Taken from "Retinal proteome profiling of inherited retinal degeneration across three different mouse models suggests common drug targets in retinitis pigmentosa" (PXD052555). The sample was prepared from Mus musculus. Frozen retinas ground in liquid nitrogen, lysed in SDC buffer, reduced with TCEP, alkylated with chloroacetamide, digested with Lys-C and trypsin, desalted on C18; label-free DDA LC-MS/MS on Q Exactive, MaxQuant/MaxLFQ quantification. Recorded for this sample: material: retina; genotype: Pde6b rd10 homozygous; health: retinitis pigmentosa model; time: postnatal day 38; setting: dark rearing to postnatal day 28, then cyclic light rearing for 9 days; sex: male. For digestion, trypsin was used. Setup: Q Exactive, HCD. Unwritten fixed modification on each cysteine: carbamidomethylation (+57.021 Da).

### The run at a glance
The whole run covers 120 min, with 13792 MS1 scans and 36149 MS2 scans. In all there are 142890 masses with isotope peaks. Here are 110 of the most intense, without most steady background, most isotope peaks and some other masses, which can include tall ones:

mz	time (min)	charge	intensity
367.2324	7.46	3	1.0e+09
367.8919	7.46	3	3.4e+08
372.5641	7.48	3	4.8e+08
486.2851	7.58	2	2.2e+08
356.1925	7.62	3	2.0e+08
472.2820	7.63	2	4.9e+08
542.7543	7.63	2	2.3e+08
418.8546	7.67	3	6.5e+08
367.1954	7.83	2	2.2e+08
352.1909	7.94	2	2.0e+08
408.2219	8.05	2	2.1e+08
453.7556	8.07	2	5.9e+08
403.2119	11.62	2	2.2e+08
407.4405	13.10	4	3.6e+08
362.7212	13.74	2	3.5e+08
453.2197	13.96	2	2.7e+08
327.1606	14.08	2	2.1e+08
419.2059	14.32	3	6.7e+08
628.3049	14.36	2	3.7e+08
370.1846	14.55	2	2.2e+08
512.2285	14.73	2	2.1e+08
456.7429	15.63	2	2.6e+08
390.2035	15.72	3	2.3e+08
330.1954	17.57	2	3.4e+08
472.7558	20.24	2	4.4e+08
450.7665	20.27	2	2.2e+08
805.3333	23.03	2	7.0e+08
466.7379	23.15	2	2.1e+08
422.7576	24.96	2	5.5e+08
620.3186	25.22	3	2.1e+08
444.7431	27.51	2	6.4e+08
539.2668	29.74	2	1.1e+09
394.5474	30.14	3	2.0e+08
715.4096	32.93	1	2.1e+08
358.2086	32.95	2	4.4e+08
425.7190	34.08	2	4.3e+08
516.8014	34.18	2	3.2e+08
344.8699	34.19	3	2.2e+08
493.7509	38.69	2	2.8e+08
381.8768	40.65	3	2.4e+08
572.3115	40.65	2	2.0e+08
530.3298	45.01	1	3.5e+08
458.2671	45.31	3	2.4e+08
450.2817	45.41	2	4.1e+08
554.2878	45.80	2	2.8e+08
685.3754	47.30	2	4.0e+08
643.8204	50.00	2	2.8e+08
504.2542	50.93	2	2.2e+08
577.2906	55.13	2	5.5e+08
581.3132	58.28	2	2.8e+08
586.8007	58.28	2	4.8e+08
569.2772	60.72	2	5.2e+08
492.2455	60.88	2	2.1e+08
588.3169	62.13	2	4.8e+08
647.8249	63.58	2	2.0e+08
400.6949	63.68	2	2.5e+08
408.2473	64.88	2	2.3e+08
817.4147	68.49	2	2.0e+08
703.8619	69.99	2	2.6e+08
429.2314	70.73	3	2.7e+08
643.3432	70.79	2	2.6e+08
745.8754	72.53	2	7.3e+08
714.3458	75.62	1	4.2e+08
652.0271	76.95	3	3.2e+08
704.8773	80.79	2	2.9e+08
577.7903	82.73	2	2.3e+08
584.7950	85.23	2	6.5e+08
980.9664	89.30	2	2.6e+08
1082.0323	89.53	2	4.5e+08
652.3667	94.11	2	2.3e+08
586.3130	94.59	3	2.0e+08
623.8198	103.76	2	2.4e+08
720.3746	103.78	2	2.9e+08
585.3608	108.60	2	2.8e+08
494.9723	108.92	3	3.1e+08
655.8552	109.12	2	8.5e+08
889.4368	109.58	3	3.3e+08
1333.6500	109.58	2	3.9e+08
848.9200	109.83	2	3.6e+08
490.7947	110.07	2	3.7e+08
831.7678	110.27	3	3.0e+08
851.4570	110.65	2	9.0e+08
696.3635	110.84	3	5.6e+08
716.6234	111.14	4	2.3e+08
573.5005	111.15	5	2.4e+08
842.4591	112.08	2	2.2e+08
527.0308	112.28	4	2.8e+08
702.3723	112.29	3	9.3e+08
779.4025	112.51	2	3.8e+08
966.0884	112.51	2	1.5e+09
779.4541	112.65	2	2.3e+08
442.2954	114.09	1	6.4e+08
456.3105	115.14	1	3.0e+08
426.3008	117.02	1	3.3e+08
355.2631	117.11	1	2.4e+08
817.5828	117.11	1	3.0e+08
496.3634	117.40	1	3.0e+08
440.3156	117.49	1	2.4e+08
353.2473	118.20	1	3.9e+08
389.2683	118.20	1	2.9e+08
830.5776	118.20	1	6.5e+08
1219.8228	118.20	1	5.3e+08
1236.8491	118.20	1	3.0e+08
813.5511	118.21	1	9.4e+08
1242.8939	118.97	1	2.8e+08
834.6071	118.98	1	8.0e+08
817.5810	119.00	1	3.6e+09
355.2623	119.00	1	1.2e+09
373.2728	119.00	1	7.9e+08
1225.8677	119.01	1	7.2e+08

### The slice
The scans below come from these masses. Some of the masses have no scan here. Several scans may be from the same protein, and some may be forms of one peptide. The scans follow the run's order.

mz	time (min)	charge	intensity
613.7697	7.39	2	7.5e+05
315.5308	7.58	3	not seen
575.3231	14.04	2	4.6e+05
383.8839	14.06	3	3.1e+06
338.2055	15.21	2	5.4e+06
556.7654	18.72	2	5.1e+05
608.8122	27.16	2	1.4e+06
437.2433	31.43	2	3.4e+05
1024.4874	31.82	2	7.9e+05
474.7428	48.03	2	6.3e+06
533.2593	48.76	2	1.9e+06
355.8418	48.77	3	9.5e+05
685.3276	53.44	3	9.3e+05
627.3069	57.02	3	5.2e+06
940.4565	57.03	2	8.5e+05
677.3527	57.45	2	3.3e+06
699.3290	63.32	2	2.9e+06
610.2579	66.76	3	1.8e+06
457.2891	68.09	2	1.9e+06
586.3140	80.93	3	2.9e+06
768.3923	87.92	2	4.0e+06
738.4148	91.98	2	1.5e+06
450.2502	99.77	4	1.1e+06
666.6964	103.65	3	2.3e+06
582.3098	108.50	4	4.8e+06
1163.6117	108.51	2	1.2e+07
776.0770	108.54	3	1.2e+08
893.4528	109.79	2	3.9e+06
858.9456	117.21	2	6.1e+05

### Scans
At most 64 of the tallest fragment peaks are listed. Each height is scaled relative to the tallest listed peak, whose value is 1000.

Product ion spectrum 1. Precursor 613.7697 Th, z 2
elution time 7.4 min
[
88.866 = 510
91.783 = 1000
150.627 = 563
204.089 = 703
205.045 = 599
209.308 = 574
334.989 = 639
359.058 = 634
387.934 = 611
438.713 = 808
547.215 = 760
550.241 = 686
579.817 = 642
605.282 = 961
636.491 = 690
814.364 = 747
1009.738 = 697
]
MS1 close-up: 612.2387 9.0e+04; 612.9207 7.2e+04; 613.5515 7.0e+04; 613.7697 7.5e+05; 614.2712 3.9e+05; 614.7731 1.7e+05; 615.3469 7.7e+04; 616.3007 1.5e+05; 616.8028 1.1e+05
Candidate sequences:
- IGECSSHGHSR: about even
Protein: Predicted gene 45861 (Gm45861, A0A1B0GRY3), if the peptide is right
Marked peaks:
547.215,b5

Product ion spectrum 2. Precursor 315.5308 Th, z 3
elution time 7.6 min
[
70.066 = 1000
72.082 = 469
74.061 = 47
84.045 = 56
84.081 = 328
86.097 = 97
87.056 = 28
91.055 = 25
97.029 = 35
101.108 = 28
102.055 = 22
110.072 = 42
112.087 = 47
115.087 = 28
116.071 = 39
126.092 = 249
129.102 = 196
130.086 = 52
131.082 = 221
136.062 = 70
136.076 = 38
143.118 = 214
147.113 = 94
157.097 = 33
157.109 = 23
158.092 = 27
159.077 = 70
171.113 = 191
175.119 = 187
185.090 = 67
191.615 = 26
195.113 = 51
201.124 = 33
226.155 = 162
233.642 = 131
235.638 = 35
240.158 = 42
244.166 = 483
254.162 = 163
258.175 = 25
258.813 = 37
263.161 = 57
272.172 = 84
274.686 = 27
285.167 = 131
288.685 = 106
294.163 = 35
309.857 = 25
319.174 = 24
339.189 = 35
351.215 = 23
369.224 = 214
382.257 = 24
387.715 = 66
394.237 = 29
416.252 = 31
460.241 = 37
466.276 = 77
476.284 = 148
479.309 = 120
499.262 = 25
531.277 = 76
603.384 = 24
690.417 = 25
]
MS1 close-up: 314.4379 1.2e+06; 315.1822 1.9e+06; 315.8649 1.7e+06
Candidate sequences:
- PRPKPPPR: almost certain
Protein: Centromere protein V (Cenpv, Q9CXS4)
Marked peaks:
70.066,imm(P)
84.081,imm(K-NH3)
101.108,imm(K)
112.087,imm(R-NH3)
157.109,y1-H2O
158.092,y1-NH3
175.119,y1
233.642,y4^2
240.158,b4^2
254.162,b2
272.172,y2
288.685,b5^2
309.857,prec-NH3^3
351.215,b3
369.224,y3
382.257,int RPK
466.276,y4
479.309,b4

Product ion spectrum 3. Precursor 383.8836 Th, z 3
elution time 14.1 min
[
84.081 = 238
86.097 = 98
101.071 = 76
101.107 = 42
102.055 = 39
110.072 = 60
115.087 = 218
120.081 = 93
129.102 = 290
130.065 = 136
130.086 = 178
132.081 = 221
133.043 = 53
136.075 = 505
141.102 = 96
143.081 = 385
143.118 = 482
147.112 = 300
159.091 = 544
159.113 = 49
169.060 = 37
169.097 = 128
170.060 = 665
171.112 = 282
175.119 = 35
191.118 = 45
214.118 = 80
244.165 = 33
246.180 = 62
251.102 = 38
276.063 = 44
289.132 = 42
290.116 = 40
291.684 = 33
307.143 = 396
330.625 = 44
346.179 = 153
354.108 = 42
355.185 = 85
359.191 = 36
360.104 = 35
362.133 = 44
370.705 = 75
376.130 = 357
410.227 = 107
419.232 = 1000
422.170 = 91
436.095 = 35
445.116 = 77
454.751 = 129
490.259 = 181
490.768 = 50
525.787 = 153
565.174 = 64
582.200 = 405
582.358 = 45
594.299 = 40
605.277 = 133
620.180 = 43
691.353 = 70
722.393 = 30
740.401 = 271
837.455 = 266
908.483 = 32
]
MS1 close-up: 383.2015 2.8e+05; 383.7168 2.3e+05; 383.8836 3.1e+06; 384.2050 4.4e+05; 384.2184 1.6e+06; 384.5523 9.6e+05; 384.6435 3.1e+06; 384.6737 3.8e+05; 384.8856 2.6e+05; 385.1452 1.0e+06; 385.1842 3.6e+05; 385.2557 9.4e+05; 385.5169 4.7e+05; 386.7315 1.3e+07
Candidate sequences:
- VAAAPPRQPDK: almost certain
Protein: Cdc42 effector protein 4 (Cdc42ep4, Q9JM96)
Marked peaks:
84.081,imm(K-NH3)
101.071,imm(Q)
101.107,imm(K)
129.102,y1-H2O
130.086,y1-NH3
143.118,a2
147.112,y1
171.112,b2
214.118,int AAA
359.191,y3
370.705,y6^2
410.227,y7-H2O^2
419.232,y7^2
454.751,y8^2
525.787,y10^2
594.299,int PRQPD
691.353,int PPRQPD
722.393,y6-H2O
740.401,y6
837.455,y7

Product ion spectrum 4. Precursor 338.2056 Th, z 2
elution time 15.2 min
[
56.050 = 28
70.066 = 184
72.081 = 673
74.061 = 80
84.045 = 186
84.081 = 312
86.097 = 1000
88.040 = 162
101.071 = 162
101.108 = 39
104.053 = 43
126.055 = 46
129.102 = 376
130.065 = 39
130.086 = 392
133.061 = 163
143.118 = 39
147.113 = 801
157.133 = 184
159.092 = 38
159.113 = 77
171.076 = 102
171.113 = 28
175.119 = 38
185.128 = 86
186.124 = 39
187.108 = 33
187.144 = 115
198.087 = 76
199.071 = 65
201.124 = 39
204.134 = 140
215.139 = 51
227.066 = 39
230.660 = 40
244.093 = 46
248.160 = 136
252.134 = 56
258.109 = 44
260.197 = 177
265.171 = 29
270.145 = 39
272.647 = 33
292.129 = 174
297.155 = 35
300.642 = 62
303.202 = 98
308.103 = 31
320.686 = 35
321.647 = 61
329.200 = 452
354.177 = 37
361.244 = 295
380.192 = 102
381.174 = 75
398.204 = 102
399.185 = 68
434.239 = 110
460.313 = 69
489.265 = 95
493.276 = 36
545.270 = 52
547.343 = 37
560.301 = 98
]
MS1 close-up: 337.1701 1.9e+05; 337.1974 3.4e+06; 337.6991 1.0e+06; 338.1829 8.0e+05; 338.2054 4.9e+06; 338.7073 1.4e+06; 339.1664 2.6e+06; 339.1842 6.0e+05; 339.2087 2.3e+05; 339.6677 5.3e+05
Candidate sequences:
- SVAGTLK: highly likely
Protein: Sad1 and UNC84 domain containing 1 (Sun1, D3YUW9)
Marked peaks:
72.081,imm(V)
74.061,imm(T)
84.081,imm(K-NH3)
86.097,imm(L/I)
101.108,imm(K)
129.102,y1-H2O
130.086,y1-NH3
143.118,int VA-CO
147.113,y1
159.113,a2
171.113,int VA
187.108,b2
187.144,int TL-CO
201.124,y4-NH3^2
215.139,int TL
260.197,y2
297.155,b4-H2O
329.200,prec-H2O^2
361.244,y3
398.204,b5-H2O

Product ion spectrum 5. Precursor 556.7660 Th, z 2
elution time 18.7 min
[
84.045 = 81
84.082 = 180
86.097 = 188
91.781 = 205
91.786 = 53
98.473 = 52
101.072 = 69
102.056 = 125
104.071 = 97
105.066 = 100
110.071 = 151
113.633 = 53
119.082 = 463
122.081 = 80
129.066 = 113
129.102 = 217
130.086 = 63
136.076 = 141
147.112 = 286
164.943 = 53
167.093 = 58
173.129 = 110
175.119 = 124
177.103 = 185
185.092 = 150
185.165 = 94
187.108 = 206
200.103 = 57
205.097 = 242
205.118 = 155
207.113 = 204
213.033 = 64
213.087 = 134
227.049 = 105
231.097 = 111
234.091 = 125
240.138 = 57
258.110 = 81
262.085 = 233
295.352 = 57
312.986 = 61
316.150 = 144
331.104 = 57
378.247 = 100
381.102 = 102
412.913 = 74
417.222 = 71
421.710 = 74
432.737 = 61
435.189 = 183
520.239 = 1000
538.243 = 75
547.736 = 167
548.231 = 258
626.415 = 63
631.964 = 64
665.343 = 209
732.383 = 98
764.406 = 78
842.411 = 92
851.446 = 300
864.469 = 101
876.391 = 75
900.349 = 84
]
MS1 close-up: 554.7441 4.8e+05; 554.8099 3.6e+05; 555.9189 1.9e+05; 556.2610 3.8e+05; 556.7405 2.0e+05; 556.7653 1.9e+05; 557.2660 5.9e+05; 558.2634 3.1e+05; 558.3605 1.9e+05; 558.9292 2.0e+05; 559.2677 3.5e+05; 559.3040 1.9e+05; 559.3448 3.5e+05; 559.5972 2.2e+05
Candidate sequences:
- TCSVSSSGSIK: highly likely
Protein: Protein phosphatase 1 regulatory subunit 29 (Elfn2, Q68FM6)
Marked peaks:
84.082,imm(K-NH3)
86.097,imm(L/I)
129.102,y1-H2O
130.086,y1-NH3
147.112,y1
234.091,a2
262.085,b2
331.104,b3-H2O
417.222,y9-H2O^2
665.343,y7
764.406,y8
851.446,y9

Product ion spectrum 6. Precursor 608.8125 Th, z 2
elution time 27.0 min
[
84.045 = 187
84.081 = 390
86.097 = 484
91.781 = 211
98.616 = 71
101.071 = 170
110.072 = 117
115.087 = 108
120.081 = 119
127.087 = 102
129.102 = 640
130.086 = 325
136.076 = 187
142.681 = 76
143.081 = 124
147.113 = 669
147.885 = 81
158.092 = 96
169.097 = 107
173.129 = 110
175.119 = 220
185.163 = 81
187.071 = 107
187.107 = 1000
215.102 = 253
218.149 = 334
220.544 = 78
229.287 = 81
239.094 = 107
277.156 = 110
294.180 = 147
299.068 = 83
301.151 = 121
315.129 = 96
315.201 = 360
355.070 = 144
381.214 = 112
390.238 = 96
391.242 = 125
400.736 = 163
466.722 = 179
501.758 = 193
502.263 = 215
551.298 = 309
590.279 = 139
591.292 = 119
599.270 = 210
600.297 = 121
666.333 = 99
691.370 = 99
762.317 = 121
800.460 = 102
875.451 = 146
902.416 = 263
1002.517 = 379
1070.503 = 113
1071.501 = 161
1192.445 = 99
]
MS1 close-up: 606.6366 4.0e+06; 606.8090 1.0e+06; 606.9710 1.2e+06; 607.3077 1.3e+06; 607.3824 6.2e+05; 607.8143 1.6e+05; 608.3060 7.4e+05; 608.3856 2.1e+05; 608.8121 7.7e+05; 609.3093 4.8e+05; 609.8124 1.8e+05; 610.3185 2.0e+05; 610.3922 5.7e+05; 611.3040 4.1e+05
Candidate sequences:
- DVSDERLSPAK: almost certain
Protein: Microtubule-associated protein 1B (Map1b, P14873)
Marked peaks:
84.045,imm(E-H2O)
84.081,imm(K-NH3)
86.097,imm(L/I)
129.102,y1-H2O
130.086,y1-NH3
147.113,y1
169.097,int PA
187.107,a2
215.102,b2
218.149,y2
315.201,y3
400.736,y7^2
501.758,y9^2
502.263,y9^2 iso1
551.298,y10^2
600.297,prec-NH3^2
800.460,y7
902.416,b8
1002.517,y9
1070.503,b10

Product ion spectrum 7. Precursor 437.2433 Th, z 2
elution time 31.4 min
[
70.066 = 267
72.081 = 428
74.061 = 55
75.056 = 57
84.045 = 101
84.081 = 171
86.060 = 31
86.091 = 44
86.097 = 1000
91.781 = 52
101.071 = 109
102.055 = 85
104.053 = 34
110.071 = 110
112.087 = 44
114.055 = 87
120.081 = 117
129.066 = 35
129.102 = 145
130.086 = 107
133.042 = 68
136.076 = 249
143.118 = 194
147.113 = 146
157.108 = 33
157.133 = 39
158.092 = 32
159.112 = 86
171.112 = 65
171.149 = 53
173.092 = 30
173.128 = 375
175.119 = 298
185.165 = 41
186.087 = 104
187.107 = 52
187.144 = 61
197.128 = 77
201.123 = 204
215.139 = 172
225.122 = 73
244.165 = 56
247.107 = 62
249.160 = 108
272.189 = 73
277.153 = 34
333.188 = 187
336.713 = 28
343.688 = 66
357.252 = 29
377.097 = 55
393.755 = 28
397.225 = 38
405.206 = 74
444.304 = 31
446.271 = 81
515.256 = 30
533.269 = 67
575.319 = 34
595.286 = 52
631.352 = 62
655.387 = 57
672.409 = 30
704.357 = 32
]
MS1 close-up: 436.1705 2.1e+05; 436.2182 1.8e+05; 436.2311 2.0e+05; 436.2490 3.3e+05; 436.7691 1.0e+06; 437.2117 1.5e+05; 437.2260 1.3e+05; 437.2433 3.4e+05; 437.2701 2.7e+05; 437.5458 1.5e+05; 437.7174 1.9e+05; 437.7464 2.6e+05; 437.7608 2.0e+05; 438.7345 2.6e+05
Candidate sequences:
- QGLESLAR: highly likely
Protein: Alpha-protein kinase 2 (Alpk2, Q91ZB0)
Marked peaks:
84.045,imm(E-H2O)
86.097,imm(L/I)
101.071,a1
102.055,imm(E)
112.087,imm(R-NH3)
157.108,y1-H2O
158.092,a2
175.119,y1
186.087,b2
446.271,y4
575.319,y5

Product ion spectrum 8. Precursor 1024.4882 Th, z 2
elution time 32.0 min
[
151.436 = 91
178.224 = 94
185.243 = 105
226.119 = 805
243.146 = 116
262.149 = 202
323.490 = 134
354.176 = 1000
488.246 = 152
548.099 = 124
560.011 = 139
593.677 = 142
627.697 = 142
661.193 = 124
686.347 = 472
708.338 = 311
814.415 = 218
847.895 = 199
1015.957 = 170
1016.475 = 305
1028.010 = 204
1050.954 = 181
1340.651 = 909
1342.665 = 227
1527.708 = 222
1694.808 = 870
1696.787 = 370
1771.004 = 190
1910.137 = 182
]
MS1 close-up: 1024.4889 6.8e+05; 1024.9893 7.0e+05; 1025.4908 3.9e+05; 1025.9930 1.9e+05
Candidate sequences:
- PQQPAGEPATQEQPTPESR: highly likely
Protein: Rabphilin-3A (Rph3a, P47708)
Marked peaks:
226.119,b2
262.149,y2
354.176,b3
488.246,y4
686.347,y6
708.338,b7
814.415,y7
847.895,y16^2
1015.957,prec-NH3^2
1340.651,y12
1694.808,y16

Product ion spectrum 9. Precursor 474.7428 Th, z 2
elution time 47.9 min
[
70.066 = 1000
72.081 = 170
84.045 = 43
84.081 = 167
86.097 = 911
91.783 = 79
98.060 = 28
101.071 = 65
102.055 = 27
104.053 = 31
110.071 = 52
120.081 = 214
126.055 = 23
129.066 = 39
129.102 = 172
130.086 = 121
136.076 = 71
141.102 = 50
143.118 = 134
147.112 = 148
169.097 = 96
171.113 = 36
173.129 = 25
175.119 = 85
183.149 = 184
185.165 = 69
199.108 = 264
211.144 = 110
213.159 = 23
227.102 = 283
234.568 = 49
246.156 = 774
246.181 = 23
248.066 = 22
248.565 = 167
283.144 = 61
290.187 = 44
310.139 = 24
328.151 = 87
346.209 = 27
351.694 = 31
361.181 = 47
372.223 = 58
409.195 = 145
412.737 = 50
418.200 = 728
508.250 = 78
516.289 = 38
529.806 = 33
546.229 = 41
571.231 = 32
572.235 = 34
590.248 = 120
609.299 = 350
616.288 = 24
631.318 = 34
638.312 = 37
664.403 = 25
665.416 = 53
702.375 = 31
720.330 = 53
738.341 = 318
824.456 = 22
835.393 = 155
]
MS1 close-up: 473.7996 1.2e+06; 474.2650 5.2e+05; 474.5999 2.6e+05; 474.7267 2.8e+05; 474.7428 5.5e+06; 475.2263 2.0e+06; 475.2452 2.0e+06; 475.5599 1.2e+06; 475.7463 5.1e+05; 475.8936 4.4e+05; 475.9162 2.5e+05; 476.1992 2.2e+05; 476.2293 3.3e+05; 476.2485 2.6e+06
Candidate sequences:
- LPETFDAR: almost certain
Protein: Cathepsin B (Ctsb, P10605)
Marked peaks:
70.066,imm(P)
84.045,imm(E-H2O)
86.097,imm(L/I)
102.055,imm(E)
120.081,imm(F)
175.119,y1
183.149,a2
199.108,int PE-CO
211.144,b2
227.102,int PE
246.156,y2
310.139,int PET-H2O
328.151,int PET
361.181,y3
409.195,y7-H2O^2
418.200,y7^2
508.250,y4
590.248,int PETFD
609.299,y5
720.330,y6-H2O
738.341,y6
835.393,y7

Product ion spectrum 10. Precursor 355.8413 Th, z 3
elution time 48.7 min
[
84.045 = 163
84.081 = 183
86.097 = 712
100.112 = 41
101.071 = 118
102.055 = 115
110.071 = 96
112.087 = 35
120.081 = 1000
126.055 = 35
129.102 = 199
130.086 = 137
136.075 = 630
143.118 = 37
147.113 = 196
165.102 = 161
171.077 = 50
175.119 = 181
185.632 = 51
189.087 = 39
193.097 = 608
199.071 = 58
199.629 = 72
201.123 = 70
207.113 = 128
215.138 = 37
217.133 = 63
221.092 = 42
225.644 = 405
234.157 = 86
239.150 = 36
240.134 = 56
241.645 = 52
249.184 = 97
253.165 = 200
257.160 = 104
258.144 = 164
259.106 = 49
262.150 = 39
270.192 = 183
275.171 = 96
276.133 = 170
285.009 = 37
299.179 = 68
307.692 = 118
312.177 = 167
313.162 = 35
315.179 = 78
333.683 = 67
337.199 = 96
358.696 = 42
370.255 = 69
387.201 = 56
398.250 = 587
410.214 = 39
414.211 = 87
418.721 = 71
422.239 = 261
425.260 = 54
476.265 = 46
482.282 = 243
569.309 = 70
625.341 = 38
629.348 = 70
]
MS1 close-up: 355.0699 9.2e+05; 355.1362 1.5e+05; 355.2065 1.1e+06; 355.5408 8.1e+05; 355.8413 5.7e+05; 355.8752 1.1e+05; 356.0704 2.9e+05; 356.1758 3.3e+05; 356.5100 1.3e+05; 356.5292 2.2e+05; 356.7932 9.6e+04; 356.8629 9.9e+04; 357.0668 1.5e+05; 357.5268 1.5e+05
Candidate sequences:
- GYESFGIHR: almost certain
Protein: 1,4-alpha-glucan-branching enzyme (Gbe1, Q9D6Y9)
Marked peaks:
84.045,imm(E-H2O)
86.097,imm(L/I)
102.055,imm(E)
110.071,imm(H)
112.087,imm(R-NH3)
120.081,imm(F)
136.075,imm(Y)
175.119,y1
193.097,a2
221.092,b2
241.645,y4^2
312.177,y2
315.179,y5^2
358.696,y6^2
414.211,y7-H2O^2
425.260,y3
482.282,y4
629.348,y5

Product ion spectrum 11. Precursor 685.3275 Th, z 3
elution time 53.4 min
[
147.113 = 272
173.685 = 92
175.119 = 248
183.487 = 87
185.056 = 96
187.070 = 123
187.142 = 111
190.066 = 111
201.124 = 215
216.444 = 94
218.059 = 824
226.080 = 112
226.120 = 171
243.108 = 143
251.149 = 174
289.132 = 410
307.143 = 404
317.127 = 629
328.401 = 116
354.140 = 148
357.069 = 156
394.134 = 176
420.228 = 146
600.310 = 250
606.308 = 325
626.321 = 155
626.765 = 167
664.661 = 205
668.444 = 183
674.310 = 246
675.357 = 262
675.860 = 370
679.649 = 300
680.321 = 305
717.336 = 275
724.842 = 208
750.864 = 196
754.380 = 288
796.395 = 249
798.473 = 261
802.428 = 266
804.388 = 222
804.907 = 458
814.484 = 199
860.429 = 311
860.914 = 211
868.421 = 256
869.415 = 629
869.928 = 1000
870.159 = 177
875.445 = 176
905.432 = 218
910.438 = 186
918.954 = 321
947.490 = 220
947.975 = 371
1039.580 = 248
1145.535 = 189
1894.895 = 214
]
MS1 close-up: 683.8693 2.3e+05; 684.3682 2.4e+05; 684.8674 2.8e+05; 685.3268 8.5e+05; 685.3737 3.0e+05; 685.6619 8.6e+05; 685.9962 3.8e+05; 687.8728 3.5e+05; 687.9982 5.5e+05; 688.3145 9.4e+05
Candidate sequences:
- CGVETSNNRPHPVWLCK: almost certain
Protein: Rabphilin-3A (Rph3a, P47708)
Marked peaks:
147.113,y1
190.066,a2
218.059,b2
289.132,a3
307.143,y2
317.127,b3
420.228,y3
606.308,y4
679.649,prec-NH3^3
724.842,b13^2
754.380,y12^2
796.395,y13-NH3^2
802.428,y6
804.907,y13^2
860.429,y14-H2O^2
860.914,y14-NH3^2
918.954,y15^2

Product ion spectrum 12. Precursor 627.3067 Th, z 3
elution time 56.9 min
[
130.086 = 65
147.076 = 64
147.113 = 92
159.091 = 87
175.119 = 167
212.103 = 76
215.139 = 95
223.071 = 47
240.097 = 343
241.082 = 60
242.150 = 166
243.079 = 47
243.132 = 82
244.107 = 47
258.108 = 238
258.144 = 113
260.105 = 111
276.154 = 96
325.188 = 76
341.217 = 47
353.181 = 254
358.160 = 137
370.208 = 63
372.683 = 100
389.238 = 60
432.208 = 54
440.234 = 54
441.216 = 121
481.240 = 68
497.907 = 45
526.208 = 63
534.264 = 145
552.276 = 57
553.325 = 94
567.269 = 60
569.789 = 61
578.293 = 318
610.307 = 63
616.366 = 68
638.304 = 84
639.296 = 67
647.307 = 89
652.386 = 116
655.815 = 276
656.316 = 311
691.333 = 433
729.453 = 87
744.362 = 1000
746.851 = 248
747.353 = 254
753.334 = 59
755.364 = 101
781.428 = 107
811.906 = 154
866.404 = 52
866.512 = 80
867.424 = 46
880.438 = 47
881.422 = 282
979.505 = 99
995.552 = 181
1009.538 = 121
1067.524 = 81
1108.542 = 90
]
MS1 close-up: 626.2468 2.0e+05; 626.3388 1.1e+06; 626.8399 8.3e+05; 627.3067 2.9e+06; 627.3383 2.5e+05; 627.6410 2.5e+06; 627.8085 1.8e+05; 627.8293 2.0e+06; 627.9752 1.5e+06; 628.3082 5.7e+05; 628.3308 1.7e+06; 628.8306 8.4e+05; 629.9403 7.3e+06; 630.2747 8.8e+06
Candidate sequences:
- EQLQAGWSVHPGAQTDR: almost certain
Protein: Rabphilin-3A (Rph3a, P47708)
Marked peaks:
159.091,imm(W)
175.119,y1
240.097,b2-H2O
241.082,b2-NH3
242.150,int QL
244.107,int GW
258.108,b2
353.181,b3-H2O
370.208,int QLQ
372.683,y7^2
432.208,y8-H2O^2
441.216,y8^2
481.240,b4-H2O
534.264,y10^2
552.276,b5-H2O
647.307,y6
655.815,y12^2
656.316,y12^2 iso1
691.333,y13^2
744.362,y7
746.851,y14-NH3^2
747.353,y14-NH3^2 iso1
755.364,y14^2
811.906,y15^2
867.424,y16-NH3^2
881.422,y8
1067.524,y10
Further peaks fit a co-eluting peptide: VCEHLNLLEK [z=2] - y1 147.113, b2 260.105, y2 276.154, y3 389.238, b4 526.208, y5 616.366, y6 729.453, b6 753.334, y7 866.512, b8 979.505, y8 995.552, b9 1108.542

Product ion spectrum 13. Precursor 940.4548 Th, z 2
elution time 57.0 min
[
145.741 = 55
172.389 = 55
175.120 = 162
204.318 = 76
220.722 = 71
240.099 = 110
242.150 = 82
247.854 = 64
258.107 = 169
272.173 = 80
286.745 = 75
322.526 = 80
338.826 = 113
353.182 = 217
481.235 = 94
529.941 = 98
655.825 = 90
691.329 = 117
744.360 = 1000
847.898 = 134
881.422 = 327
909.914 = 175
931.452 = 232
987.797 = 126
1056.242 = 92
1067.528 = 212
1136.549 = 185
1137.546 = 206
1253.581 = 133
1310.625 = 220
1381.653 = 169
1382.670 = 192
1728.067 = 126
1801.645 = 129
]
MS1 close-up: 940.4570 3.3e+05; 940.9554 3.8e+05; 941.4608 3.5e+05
The same neutral mass as scan 12, in a different charge state and at about the same time. Recurring here: that scan's b2, y1, y7, y8, y10, y12^2 and y13^2.
Candidate sequences:
- EQLQAGWSVHPGAQTDR: almost certain
Protein: Rabphilin-3A (Rph3a, P47708)
Marked peaks:
175.120,y1
240.099,b2-H2O
242.150,int QL
258.107,b2
353.182,b3-H2O
481.235,b4-H2O
655.825,y12^2
691.329,y13^2
744.360,y7
881.422,y8
931.452,prec-H2O^2
1067.528,y10
1136.549,b10
1137.546,b10 iso1
1253.581,y11
1310.625,y12
1381.653,y13

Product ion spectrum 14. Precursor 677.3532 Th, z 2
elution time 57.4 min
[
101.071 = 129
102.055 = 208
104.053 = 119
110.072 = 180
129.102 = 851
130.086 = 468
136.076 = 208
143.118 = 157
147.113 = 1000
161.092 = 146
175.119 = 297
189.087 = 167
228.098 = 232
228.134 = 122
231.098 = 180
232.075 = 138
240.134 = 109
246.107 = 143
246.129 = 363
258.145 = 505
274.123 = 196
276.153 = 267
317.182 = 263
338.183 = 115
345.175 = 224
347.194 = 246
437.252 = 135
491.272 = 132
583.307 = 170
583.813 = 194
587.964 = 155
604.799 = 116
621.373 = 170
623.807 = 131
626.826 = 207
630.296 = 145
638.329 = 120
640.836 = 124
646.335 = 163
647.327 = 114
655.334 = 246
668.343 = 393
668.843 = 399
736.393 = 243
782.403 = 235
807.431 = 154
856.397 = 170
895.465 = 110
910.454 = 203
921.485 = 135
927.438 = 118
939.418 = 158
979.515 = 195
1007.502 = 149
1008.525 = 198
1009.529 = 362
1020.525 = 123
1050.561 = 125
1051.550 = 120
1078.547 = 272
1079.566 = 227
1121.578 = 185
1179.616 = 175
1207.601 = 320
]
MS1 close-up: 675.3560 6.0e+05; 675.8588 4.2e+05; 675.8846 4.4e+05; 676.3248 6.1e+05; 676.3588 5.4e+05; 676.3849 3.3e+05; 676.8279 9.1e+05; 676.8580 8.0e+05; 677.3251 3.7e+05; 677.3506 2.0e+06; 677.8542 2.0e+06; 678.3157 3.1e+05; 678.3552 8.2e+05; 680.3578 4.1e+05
Candidate sequences: unassigned

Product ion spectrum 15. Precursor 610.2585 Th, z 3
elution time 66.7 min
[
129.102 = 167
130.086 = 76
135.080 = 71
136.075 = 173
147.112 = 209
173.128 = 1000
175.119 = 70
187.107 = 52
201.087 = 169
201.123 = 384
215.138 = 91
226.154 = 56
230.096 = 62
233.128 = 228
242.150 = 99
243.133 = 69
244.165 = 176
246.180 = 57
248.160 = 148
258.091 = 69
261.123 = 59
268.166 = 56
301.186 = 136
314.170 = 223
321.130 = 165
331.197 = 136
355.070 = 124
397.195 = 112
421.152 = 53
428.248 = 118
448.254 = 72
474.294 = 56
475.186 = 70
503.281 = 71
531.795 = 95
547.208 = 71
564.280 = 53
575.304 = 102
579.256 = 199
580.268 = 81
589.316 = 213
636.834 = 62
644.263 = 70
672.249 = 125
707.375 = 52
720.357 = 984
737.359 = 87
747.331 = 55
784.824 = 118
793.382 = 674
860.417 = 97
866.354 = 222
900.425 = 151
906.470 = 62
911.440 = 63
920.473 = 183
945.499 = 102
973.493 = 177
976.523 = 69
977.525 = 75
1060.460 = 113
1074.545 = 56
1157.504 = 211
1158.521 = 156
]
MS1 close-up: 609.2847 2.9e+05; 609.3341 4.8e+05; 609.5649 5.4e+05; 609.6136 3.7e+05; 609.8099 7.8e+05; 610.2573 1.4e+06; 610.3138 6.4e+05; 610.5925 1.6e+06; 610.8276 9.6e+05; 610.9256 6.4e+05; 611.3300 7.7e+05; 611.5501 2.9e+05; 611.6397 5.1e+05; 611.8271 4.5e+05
Candidate sequences:
- PYCNHPCYSAMFGPK: almost certain
Protein: Cysteine-rich protein 1 (Crip1, P63254)
Marked peaks:
129.102,y1-H2O
130.086,y1-NH3
136.075,imm(Y)
147.112,y1
226.154,y2-H2O
233.128,a2
244.165,y2
261.123,b2
301.186,y3
421.152,b3
448.254,y4
579.256,y10^2
644.263,a5
672.249,b5
737.359,y7
784.824,y13^2
866.354,y14^2
900.425,y8
1060.460,y9
1157.504,y10

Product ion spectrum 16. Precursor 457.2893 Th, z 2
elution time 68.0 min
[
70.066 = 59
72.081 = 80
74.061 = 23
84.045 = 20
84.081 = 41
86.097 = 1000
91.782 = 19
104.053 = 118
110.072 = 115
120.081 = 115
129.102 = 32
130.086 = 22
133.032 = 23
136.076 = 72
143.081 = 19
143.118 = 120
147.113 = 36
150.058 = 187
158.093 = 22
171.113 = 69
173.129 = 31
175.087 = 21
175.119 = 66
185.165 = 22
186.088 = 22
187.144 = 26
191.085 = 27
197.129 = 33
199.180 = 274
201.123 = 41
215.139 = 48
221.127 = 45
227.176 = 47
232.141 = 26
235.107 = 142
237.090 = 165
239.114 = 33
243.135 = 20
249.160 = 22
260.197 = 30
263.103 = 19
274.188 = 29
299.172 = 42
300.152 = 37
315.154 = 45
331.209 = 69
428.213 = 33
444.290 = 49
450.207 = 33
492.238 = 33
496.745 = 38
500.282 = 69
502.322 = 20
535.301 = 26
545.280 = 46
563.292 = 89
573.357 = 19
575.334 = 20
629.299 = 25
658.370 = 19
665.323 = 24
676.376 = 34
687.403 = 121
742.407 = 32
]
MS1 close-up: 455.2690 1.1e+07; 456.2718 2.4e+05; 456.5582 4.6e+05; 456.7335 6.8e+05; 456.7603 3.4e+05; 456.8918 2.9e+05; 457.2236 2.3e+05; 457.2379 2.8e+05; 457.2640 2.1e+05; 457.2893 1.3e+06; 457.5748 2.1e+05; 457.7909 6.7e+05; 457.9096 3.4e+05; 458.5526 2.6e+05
Candidate sequences:
- LINAIELK: almost certain
Protein: Methionine--tRNA ligase, cytoplasmic (Mars1, Q68FL6)
Marked peaks:
84.045,imm(E-H2O)
84.081,imm(K-NH3)
86.097,imm(L/I)
129.102,y1-H2O
130.086,y1-NH3
147.113,y1
199.180,a2
227.176,b2
260.197,y2
299.172,int INA
428.213,int NAIE
502.322,y4
573.357,y5
687.403,y6

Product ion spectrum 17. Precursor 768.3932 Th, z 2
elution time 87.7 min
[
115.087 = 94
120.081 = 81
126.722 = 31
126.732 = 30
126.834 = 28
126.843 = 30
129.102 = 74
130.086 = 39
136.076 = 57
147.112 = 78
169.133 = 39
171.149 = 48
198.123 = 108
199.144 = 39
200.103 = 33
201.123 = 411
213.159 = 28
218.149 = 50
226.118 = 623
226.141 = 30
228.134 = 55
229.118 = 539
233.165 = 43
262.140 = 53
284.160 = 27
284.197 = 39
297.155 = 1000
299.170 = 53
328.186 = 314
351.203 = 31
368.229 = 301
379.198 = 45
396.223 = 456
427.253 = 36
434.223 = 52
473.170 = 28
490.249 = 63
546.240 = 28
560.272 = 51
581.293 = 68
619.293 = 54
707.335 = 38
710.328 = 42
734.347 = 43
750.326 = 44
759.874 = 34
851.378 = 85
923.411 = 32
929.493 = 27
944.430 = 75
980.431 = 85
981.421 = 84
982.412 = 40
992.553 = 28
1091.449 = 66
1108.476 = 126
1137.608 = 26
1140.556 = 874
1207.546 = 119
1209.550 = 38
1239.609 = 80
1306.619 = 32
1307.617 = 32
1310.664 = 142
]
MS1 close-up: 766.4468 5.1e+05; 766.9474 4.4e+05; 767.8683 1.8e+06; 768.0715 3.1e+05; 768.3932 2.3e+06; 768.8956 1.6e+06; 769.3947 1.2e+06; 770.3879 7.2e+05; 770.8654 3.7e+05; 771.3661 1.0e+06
Candidate sequences:
- PQAVPVSFEFSEAK: almost certain
Protein: Microtubule-associated protein 1B (Map1b, P14873)
Marked peaks:
120.081,imm(F)
129.102,y1-H2O
130.086,y1-NH3
147.112,y1
198.123,a2
200.103,int QA
201.123,y2-NH3
218.149,y2
226.118,b2
284.160,int PVS
297.155,b3
299.170,int QAV
368.229,a4
379.198,b4-NH3
396.223,b4
434.223,y4
560.272,int PVSFE
581.293,y5
707.335,int PVSFEF
710.328,y6
759.874,prec-NH3^2
944.430,y8
1140.556,y10
1239.609,y11
1310.664,y12

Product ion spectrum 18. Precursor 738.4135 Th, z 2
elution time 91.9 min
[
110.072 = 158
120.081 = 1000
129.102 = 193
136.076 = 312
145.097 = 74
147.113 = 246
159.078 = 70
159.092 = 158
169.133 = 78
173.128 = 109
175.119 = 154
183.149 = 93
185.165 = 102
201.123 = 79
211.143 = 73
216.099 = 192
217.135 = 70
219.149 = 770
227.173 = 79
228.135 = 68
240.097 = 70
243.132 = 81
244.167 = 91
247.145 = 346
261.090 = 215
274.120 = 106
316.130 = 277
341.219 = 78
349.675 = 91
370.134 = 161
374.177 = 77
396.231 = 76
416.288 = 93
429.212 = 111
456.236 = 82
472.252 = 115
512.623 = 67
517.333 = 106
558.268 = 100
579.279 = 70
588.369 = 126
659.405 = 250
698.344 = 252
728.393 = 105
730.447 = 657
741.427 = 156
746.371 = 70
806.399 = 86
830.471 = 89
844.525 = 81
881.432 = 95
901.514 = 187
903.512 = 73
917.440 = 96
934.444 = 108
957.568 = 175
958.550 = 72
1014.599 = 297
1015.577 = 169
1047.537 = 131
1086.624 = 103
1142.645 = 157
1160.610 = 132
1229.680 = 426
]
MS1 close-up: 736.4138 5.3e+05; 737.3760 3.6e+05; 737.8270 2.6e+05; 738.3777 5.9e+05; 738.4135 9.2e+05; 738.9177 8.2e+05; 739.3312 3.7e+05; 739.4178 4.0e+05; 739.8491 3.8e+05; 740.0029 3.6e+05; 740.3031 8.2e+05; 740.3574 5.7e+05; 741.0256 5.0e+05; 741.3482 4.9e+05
Candidate sequences:
- VFSGAGNIAAATGLVK: almost certain
Protein: Beta-synuclein (Sncb, Q91ZZ3)
Marked peaks:
120.081,imm(F)
129.102,y1-H2O
147.113,y1
219.149,a2
228.135,int NI
247.145,b2
416.288,y4
517.333,y5
588.369,y6
659.405,y7
730.447,y8
746.371,b8
957.568,y10
1014.599,y11
1142.645,y13
1229.680,y14

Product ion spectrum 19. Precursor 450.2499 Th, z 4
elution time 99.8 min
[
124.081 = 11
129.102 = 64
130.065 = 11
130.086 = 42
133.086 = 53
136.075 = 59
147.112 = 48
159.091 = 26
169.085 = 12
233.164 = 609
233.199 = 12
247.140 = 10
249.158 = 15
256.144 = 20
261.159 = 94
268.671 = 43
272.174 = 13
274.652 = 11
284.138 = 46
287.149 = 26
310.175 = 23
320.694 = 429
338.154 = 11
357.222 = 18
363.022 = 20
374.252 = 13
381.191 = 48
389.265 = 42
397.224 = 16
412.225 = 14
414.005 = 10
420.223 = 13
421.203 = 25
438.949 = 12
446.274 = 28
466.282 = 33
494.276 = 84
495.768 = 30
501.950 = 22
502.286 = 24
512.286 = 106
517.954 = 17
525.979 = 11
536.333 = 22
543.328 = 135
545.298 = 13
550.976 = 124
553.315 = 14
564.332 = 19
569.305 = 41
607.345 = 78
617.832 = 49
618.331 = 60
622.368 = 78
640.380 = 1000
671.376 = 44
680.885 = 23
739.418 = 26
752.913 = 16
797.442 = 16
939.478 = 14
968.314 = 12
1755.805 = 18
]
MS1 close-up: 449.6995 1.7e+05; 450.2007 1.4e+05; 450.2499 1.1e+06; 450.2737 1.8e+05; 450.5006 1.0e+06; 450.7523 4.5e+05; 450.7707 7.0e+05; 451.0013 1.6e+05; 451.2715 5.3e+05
Candidate sequences:
- FFRIPFIRPADQYK: highly likely
Protein: Unconventional myosin-VI (Myo6, Q64331)
Marked peaks:
129.102,y1-H2O
130.086,y1-NH3
136.075,imm(Y)
147.112,y1
310.175,y2
412.225,y10^3
420.223,y3-H2O
421.203,y3-NH3
495.768,y8^2
501.950,y12^3
502.286,y12^3 iso1
536.333,a4
550.976,y13^3
564.332,b4
569.305,y9^2
617.832,y10^2
618.331,y10^2 iso1
680.885,b11^2

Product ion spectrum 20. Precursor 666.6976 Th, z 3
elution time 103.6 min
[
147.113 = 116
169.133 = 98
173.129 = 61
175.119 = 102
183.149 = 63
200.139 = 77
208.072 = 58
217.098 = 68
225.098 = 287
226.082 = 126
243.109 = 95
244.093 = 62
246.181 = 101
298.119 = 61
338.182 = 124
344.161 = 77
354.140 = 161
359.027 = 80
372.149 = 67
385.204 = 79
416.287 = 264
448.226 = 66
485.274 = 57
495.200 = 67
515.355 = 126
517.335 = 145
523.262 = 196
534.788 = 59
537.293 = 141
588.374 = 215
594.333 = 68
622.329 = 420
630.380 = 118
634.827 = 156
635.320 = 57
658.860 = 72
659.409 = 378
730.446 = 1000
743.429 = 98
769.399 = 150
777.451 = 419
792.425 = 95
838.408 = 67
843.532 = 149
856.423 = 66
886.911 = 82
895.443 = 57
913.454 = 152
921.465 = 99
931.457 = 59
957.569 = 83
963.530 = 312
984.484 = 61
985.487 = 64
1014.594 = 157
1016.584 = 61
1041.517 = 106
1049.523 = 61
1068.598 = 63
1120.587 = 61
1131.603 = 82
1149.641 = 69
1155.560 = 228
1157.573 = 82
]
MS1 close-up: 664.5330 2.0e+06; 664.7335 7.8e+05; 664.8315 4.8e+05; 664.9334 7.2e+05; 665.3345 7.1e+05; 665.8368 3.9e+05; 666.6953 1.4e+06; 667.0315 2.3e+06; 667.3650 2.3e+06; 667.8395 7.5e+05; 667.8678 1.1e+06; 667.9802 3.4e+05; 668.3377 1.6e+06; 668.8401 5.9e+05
Compared with scan 18, this peptide measures about 522.26 Da heavier. The peaks in common include scan 18's y1, y4, y5, y6, y7, y8, y10 and y11. Shifted by that mass: scan 18's b2 to 769.399 (b8 here).
Candidate sequences:
- SHLGGAVFSGAGNIAAATGLVK: almost certain
Protein: Beta-synuclein (Sncb, Q91ZZ3)
Marked peaks:
147.113,y1
225.098,b2
243.109,int AGN
246.181,y2
338.182,b3
385.204,b8^2
416.287,y4
448.226,b10-H2O^2
517.335,y5
523.262,b6
588.374,y6
594.333,a7
622.329,b7
634.827,b14^2
659.409,y7
730.446,y8
769.399,b8
843.532,y9
856.423,b9
895.443,b10-H2O
913.454,b10
957.569,y10
984.484,b11
985.487,b11 iso1
1014.594,y11
1041.517,b12
1068.598,y12-NH3
1155.560,b13

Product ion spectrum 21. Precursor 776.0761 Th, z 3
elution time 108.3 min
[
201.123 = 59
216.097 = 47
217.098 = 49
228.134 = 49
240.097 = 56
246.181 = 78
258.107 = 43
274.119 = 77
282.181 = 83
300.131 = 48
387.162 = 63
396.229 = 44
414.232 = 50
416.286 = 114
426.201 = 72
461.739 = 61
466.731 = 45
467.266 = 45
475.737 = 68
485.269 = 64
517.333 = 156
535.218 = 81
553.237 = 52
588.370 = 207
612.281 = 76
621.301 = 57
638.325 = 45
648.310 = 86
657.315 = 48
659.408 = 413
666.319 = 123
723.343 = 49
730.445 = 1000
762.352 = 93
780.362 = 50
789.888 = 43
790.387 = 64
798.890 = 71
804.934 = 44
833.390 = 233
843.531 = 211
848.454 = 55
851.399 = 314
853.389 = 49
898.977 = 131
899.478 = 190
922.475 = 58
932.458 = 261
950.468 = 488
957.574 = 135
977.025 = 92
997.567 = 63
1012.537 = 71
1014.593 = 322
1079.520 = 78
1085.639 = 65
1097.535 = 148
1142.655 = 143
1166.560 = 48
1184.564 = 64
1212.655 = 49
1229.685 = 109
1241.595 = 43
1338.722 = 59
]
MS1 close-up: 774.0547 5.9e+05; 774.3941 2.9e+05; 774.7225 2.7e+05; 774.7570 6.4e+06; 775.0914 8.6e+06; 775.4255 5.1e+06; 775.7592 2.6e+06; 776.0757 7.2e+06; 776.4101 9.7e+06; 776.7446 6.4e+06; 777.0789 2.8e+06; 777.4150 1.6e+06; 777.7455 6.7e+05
Relative to scan 20, this peptide measures about 328.14 Da heavier. Recurring here: that scan's y4, y5, y6, y7, y8, y9, y10 and y11. Moved by the same mass: scan 20's b2 to 553.237 (b5 here), b3 to 666.319 (b6 here), b6 to 851.399 (b9 here), b7 to 950.468 (b10 here), b8 to 1097.535 (b11 here).
Candidate sequences:
- EQASHLGGAVFSGAGNIAAATGLVK: almost certain
Protein: Beta-synuclein (Sncb, Q91ZZ3)
Marked peaks:
216.097,int SGA
228.134,int NI
240.097,b2-H2O
246.181,y2
258.107,b2
300.131,int GAGN
416.286,y4
426.201,b9^2
466.731,b10-H2O^2
475.737,b10^2
517.333,y5
553.237,b5
588.370,y6
621.301,b13^2
638.325,a6
648.310,b6-H2O
659.408,y7
666.319,b6
723.343,b7
730.445,y8
762.352,b8-H2O
780.362,b8
789.888,b17-H2O^2
790.387,b17-H2O^2 iso1
798.890,b17^2
833.390,b9-H2O
843.531,y9
851.399,b9
922.475,a10
932.458,b10-H2O
950.468,b10
957.574,y10
997.567,y11-NH3
1014.593,y11
1079.520,b11-H2O
1085.639,y12
1097.535,b11
1142.655,y13
1166.560,b12-H2O
1184.564,b12
1212.655,y14-NH3
1229.685,y14
1241.595,b13

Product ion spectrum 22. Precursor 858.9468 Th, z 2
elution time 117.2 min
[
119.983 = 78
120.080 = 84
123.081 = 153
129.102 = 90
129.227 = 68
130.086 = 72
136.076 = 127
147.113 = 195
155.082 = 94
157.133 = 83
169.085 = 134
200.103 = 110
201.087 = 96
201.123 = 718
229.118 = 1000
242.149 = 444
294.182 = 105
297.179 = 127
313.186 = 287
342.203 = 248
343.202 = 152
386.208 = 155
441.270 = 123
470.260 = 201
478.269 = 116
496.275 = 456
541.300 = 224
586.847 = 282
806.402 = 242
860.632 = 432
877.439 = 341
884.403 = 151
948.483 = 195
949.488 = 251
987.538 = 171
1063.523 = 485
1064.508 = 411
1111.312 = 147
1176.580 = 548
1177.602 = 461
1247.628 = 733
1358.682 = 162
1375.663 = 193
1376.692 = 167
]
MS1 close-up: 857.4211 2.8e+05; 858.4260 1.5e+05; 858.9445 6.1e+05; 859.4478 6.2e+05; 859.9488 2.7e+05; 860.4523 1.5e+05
Candidate sequences:
- DILQALDAAFYTTFK: almost certain
Protein: RNA-binding protein Ro60 (RO60, O08848)
Marked peaks:
120.080,imm(F)
129.102,y1-H2O
130.086,y1-NH3
136.076,imm(Y)
147.113,y1
200.103,int QA
201.123,a2
229.118,b2
242.149,int LQ
294.182,y2
313.186,int LQA
342.203,b3
470.260,b4
478.269,y4-H2O
496.275,y4
541.300,b5
806.402,y6
877.439,y7
948.483,y8
1063.523,y9
1176.580,y10
1247.628,y11
1358.682,y12-NH3
1375.663,y12

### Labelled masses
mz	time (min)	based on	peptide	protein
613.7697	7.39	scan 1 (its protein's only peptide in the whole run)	IGECSSHGHSR (uncertain)	Predicted gene 45861 (A0A1B0GRY3), if the peptide is right (rests on one peptide)
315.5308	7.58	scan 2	PRPKPPPR	Cenpv
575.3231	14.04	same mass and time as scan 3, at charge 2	VAAAPPRQPDK	Cdc42ep4
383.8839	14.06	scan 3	VAAAPPRQPDK	Cdc42ep4
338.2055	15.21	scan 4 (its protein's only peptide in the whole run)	SVAGTLK	Sun1 (rests on one peptide)
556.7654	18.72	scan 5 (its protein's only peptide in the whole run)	TCSVSSSGSIK	Elfn2 (rests on one peptide)
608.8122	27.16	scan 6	DVSDERLSPAK	Map1b
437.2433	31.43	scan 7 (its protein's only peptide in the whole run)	QGLESLAR	Alpk2 (rests on one peptide)
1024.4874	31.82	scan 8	PQQPAGEPATQEQPTPESR	Rph3a
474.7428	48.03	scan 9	LPETFDAR	Ctsb
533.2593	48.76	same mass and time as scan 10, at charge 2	GYESFGIHR	Gbe1
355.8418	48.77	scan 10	GYESFGIHR	Gbe1
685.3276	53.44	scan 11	CGVETSNNRPHPVWLCK	Rph3a
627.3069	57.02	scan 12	EQLQAGWSVHPGAQTDR	Rph3a
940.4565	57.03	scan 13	EQLQAGWSVHPGAQTDR	Rph3a
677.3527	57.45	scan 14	unlabelled	-
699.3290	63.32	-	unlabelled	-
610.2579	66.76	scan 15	PYCNHPCYSAMFGPK	Crip1
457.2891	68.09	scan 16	LINAIELK	Mars1
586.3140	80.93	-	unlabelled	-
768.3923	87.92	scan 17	PQAVPVSFEFSEAK	Map1b
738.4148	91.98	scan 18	VFSGAGNIAAATGLVK	Sncb
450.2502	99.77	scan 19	FFRIPFIRPADQYK	Myo6
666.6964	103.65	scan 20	SHLGGAVFSGAGNIAAATGLVK	Sncb
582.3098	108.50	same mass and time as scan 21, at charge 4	EQASHLGGAVFSGAGNIAAATGLVK	Sncb
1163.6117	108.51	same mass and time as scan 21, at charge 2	EQASHLGGAVFSGAGNIAAATGLVK	Sncb
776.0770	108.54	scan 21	EQASHLGGAVFSGAGNIAAATGLVK	Sncb
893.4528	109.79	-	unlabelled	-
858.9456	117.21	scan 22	DILQALDAAFYTTFK	RO60

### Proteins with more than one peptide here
- Scans 6 and 17: 2 peptides of Microtubule-associated protein 1B (Map1b, P14873). These scans cover residues 1240-1250 and 1351-1364 of its 2464 residues.
- Scans 8, 11, 12 and 13: 3 peptides of Rabphilin-3A (Rph3a, P47708). These scans cover residues 23-39, 122-138 and 174-192 of its 681 residues.
- Scans 18, 20 and 21: 3 peptides of Beta-synuclein (Sncb, Q91ZZ3). These scans cover residues 60-84 of its 133 residues.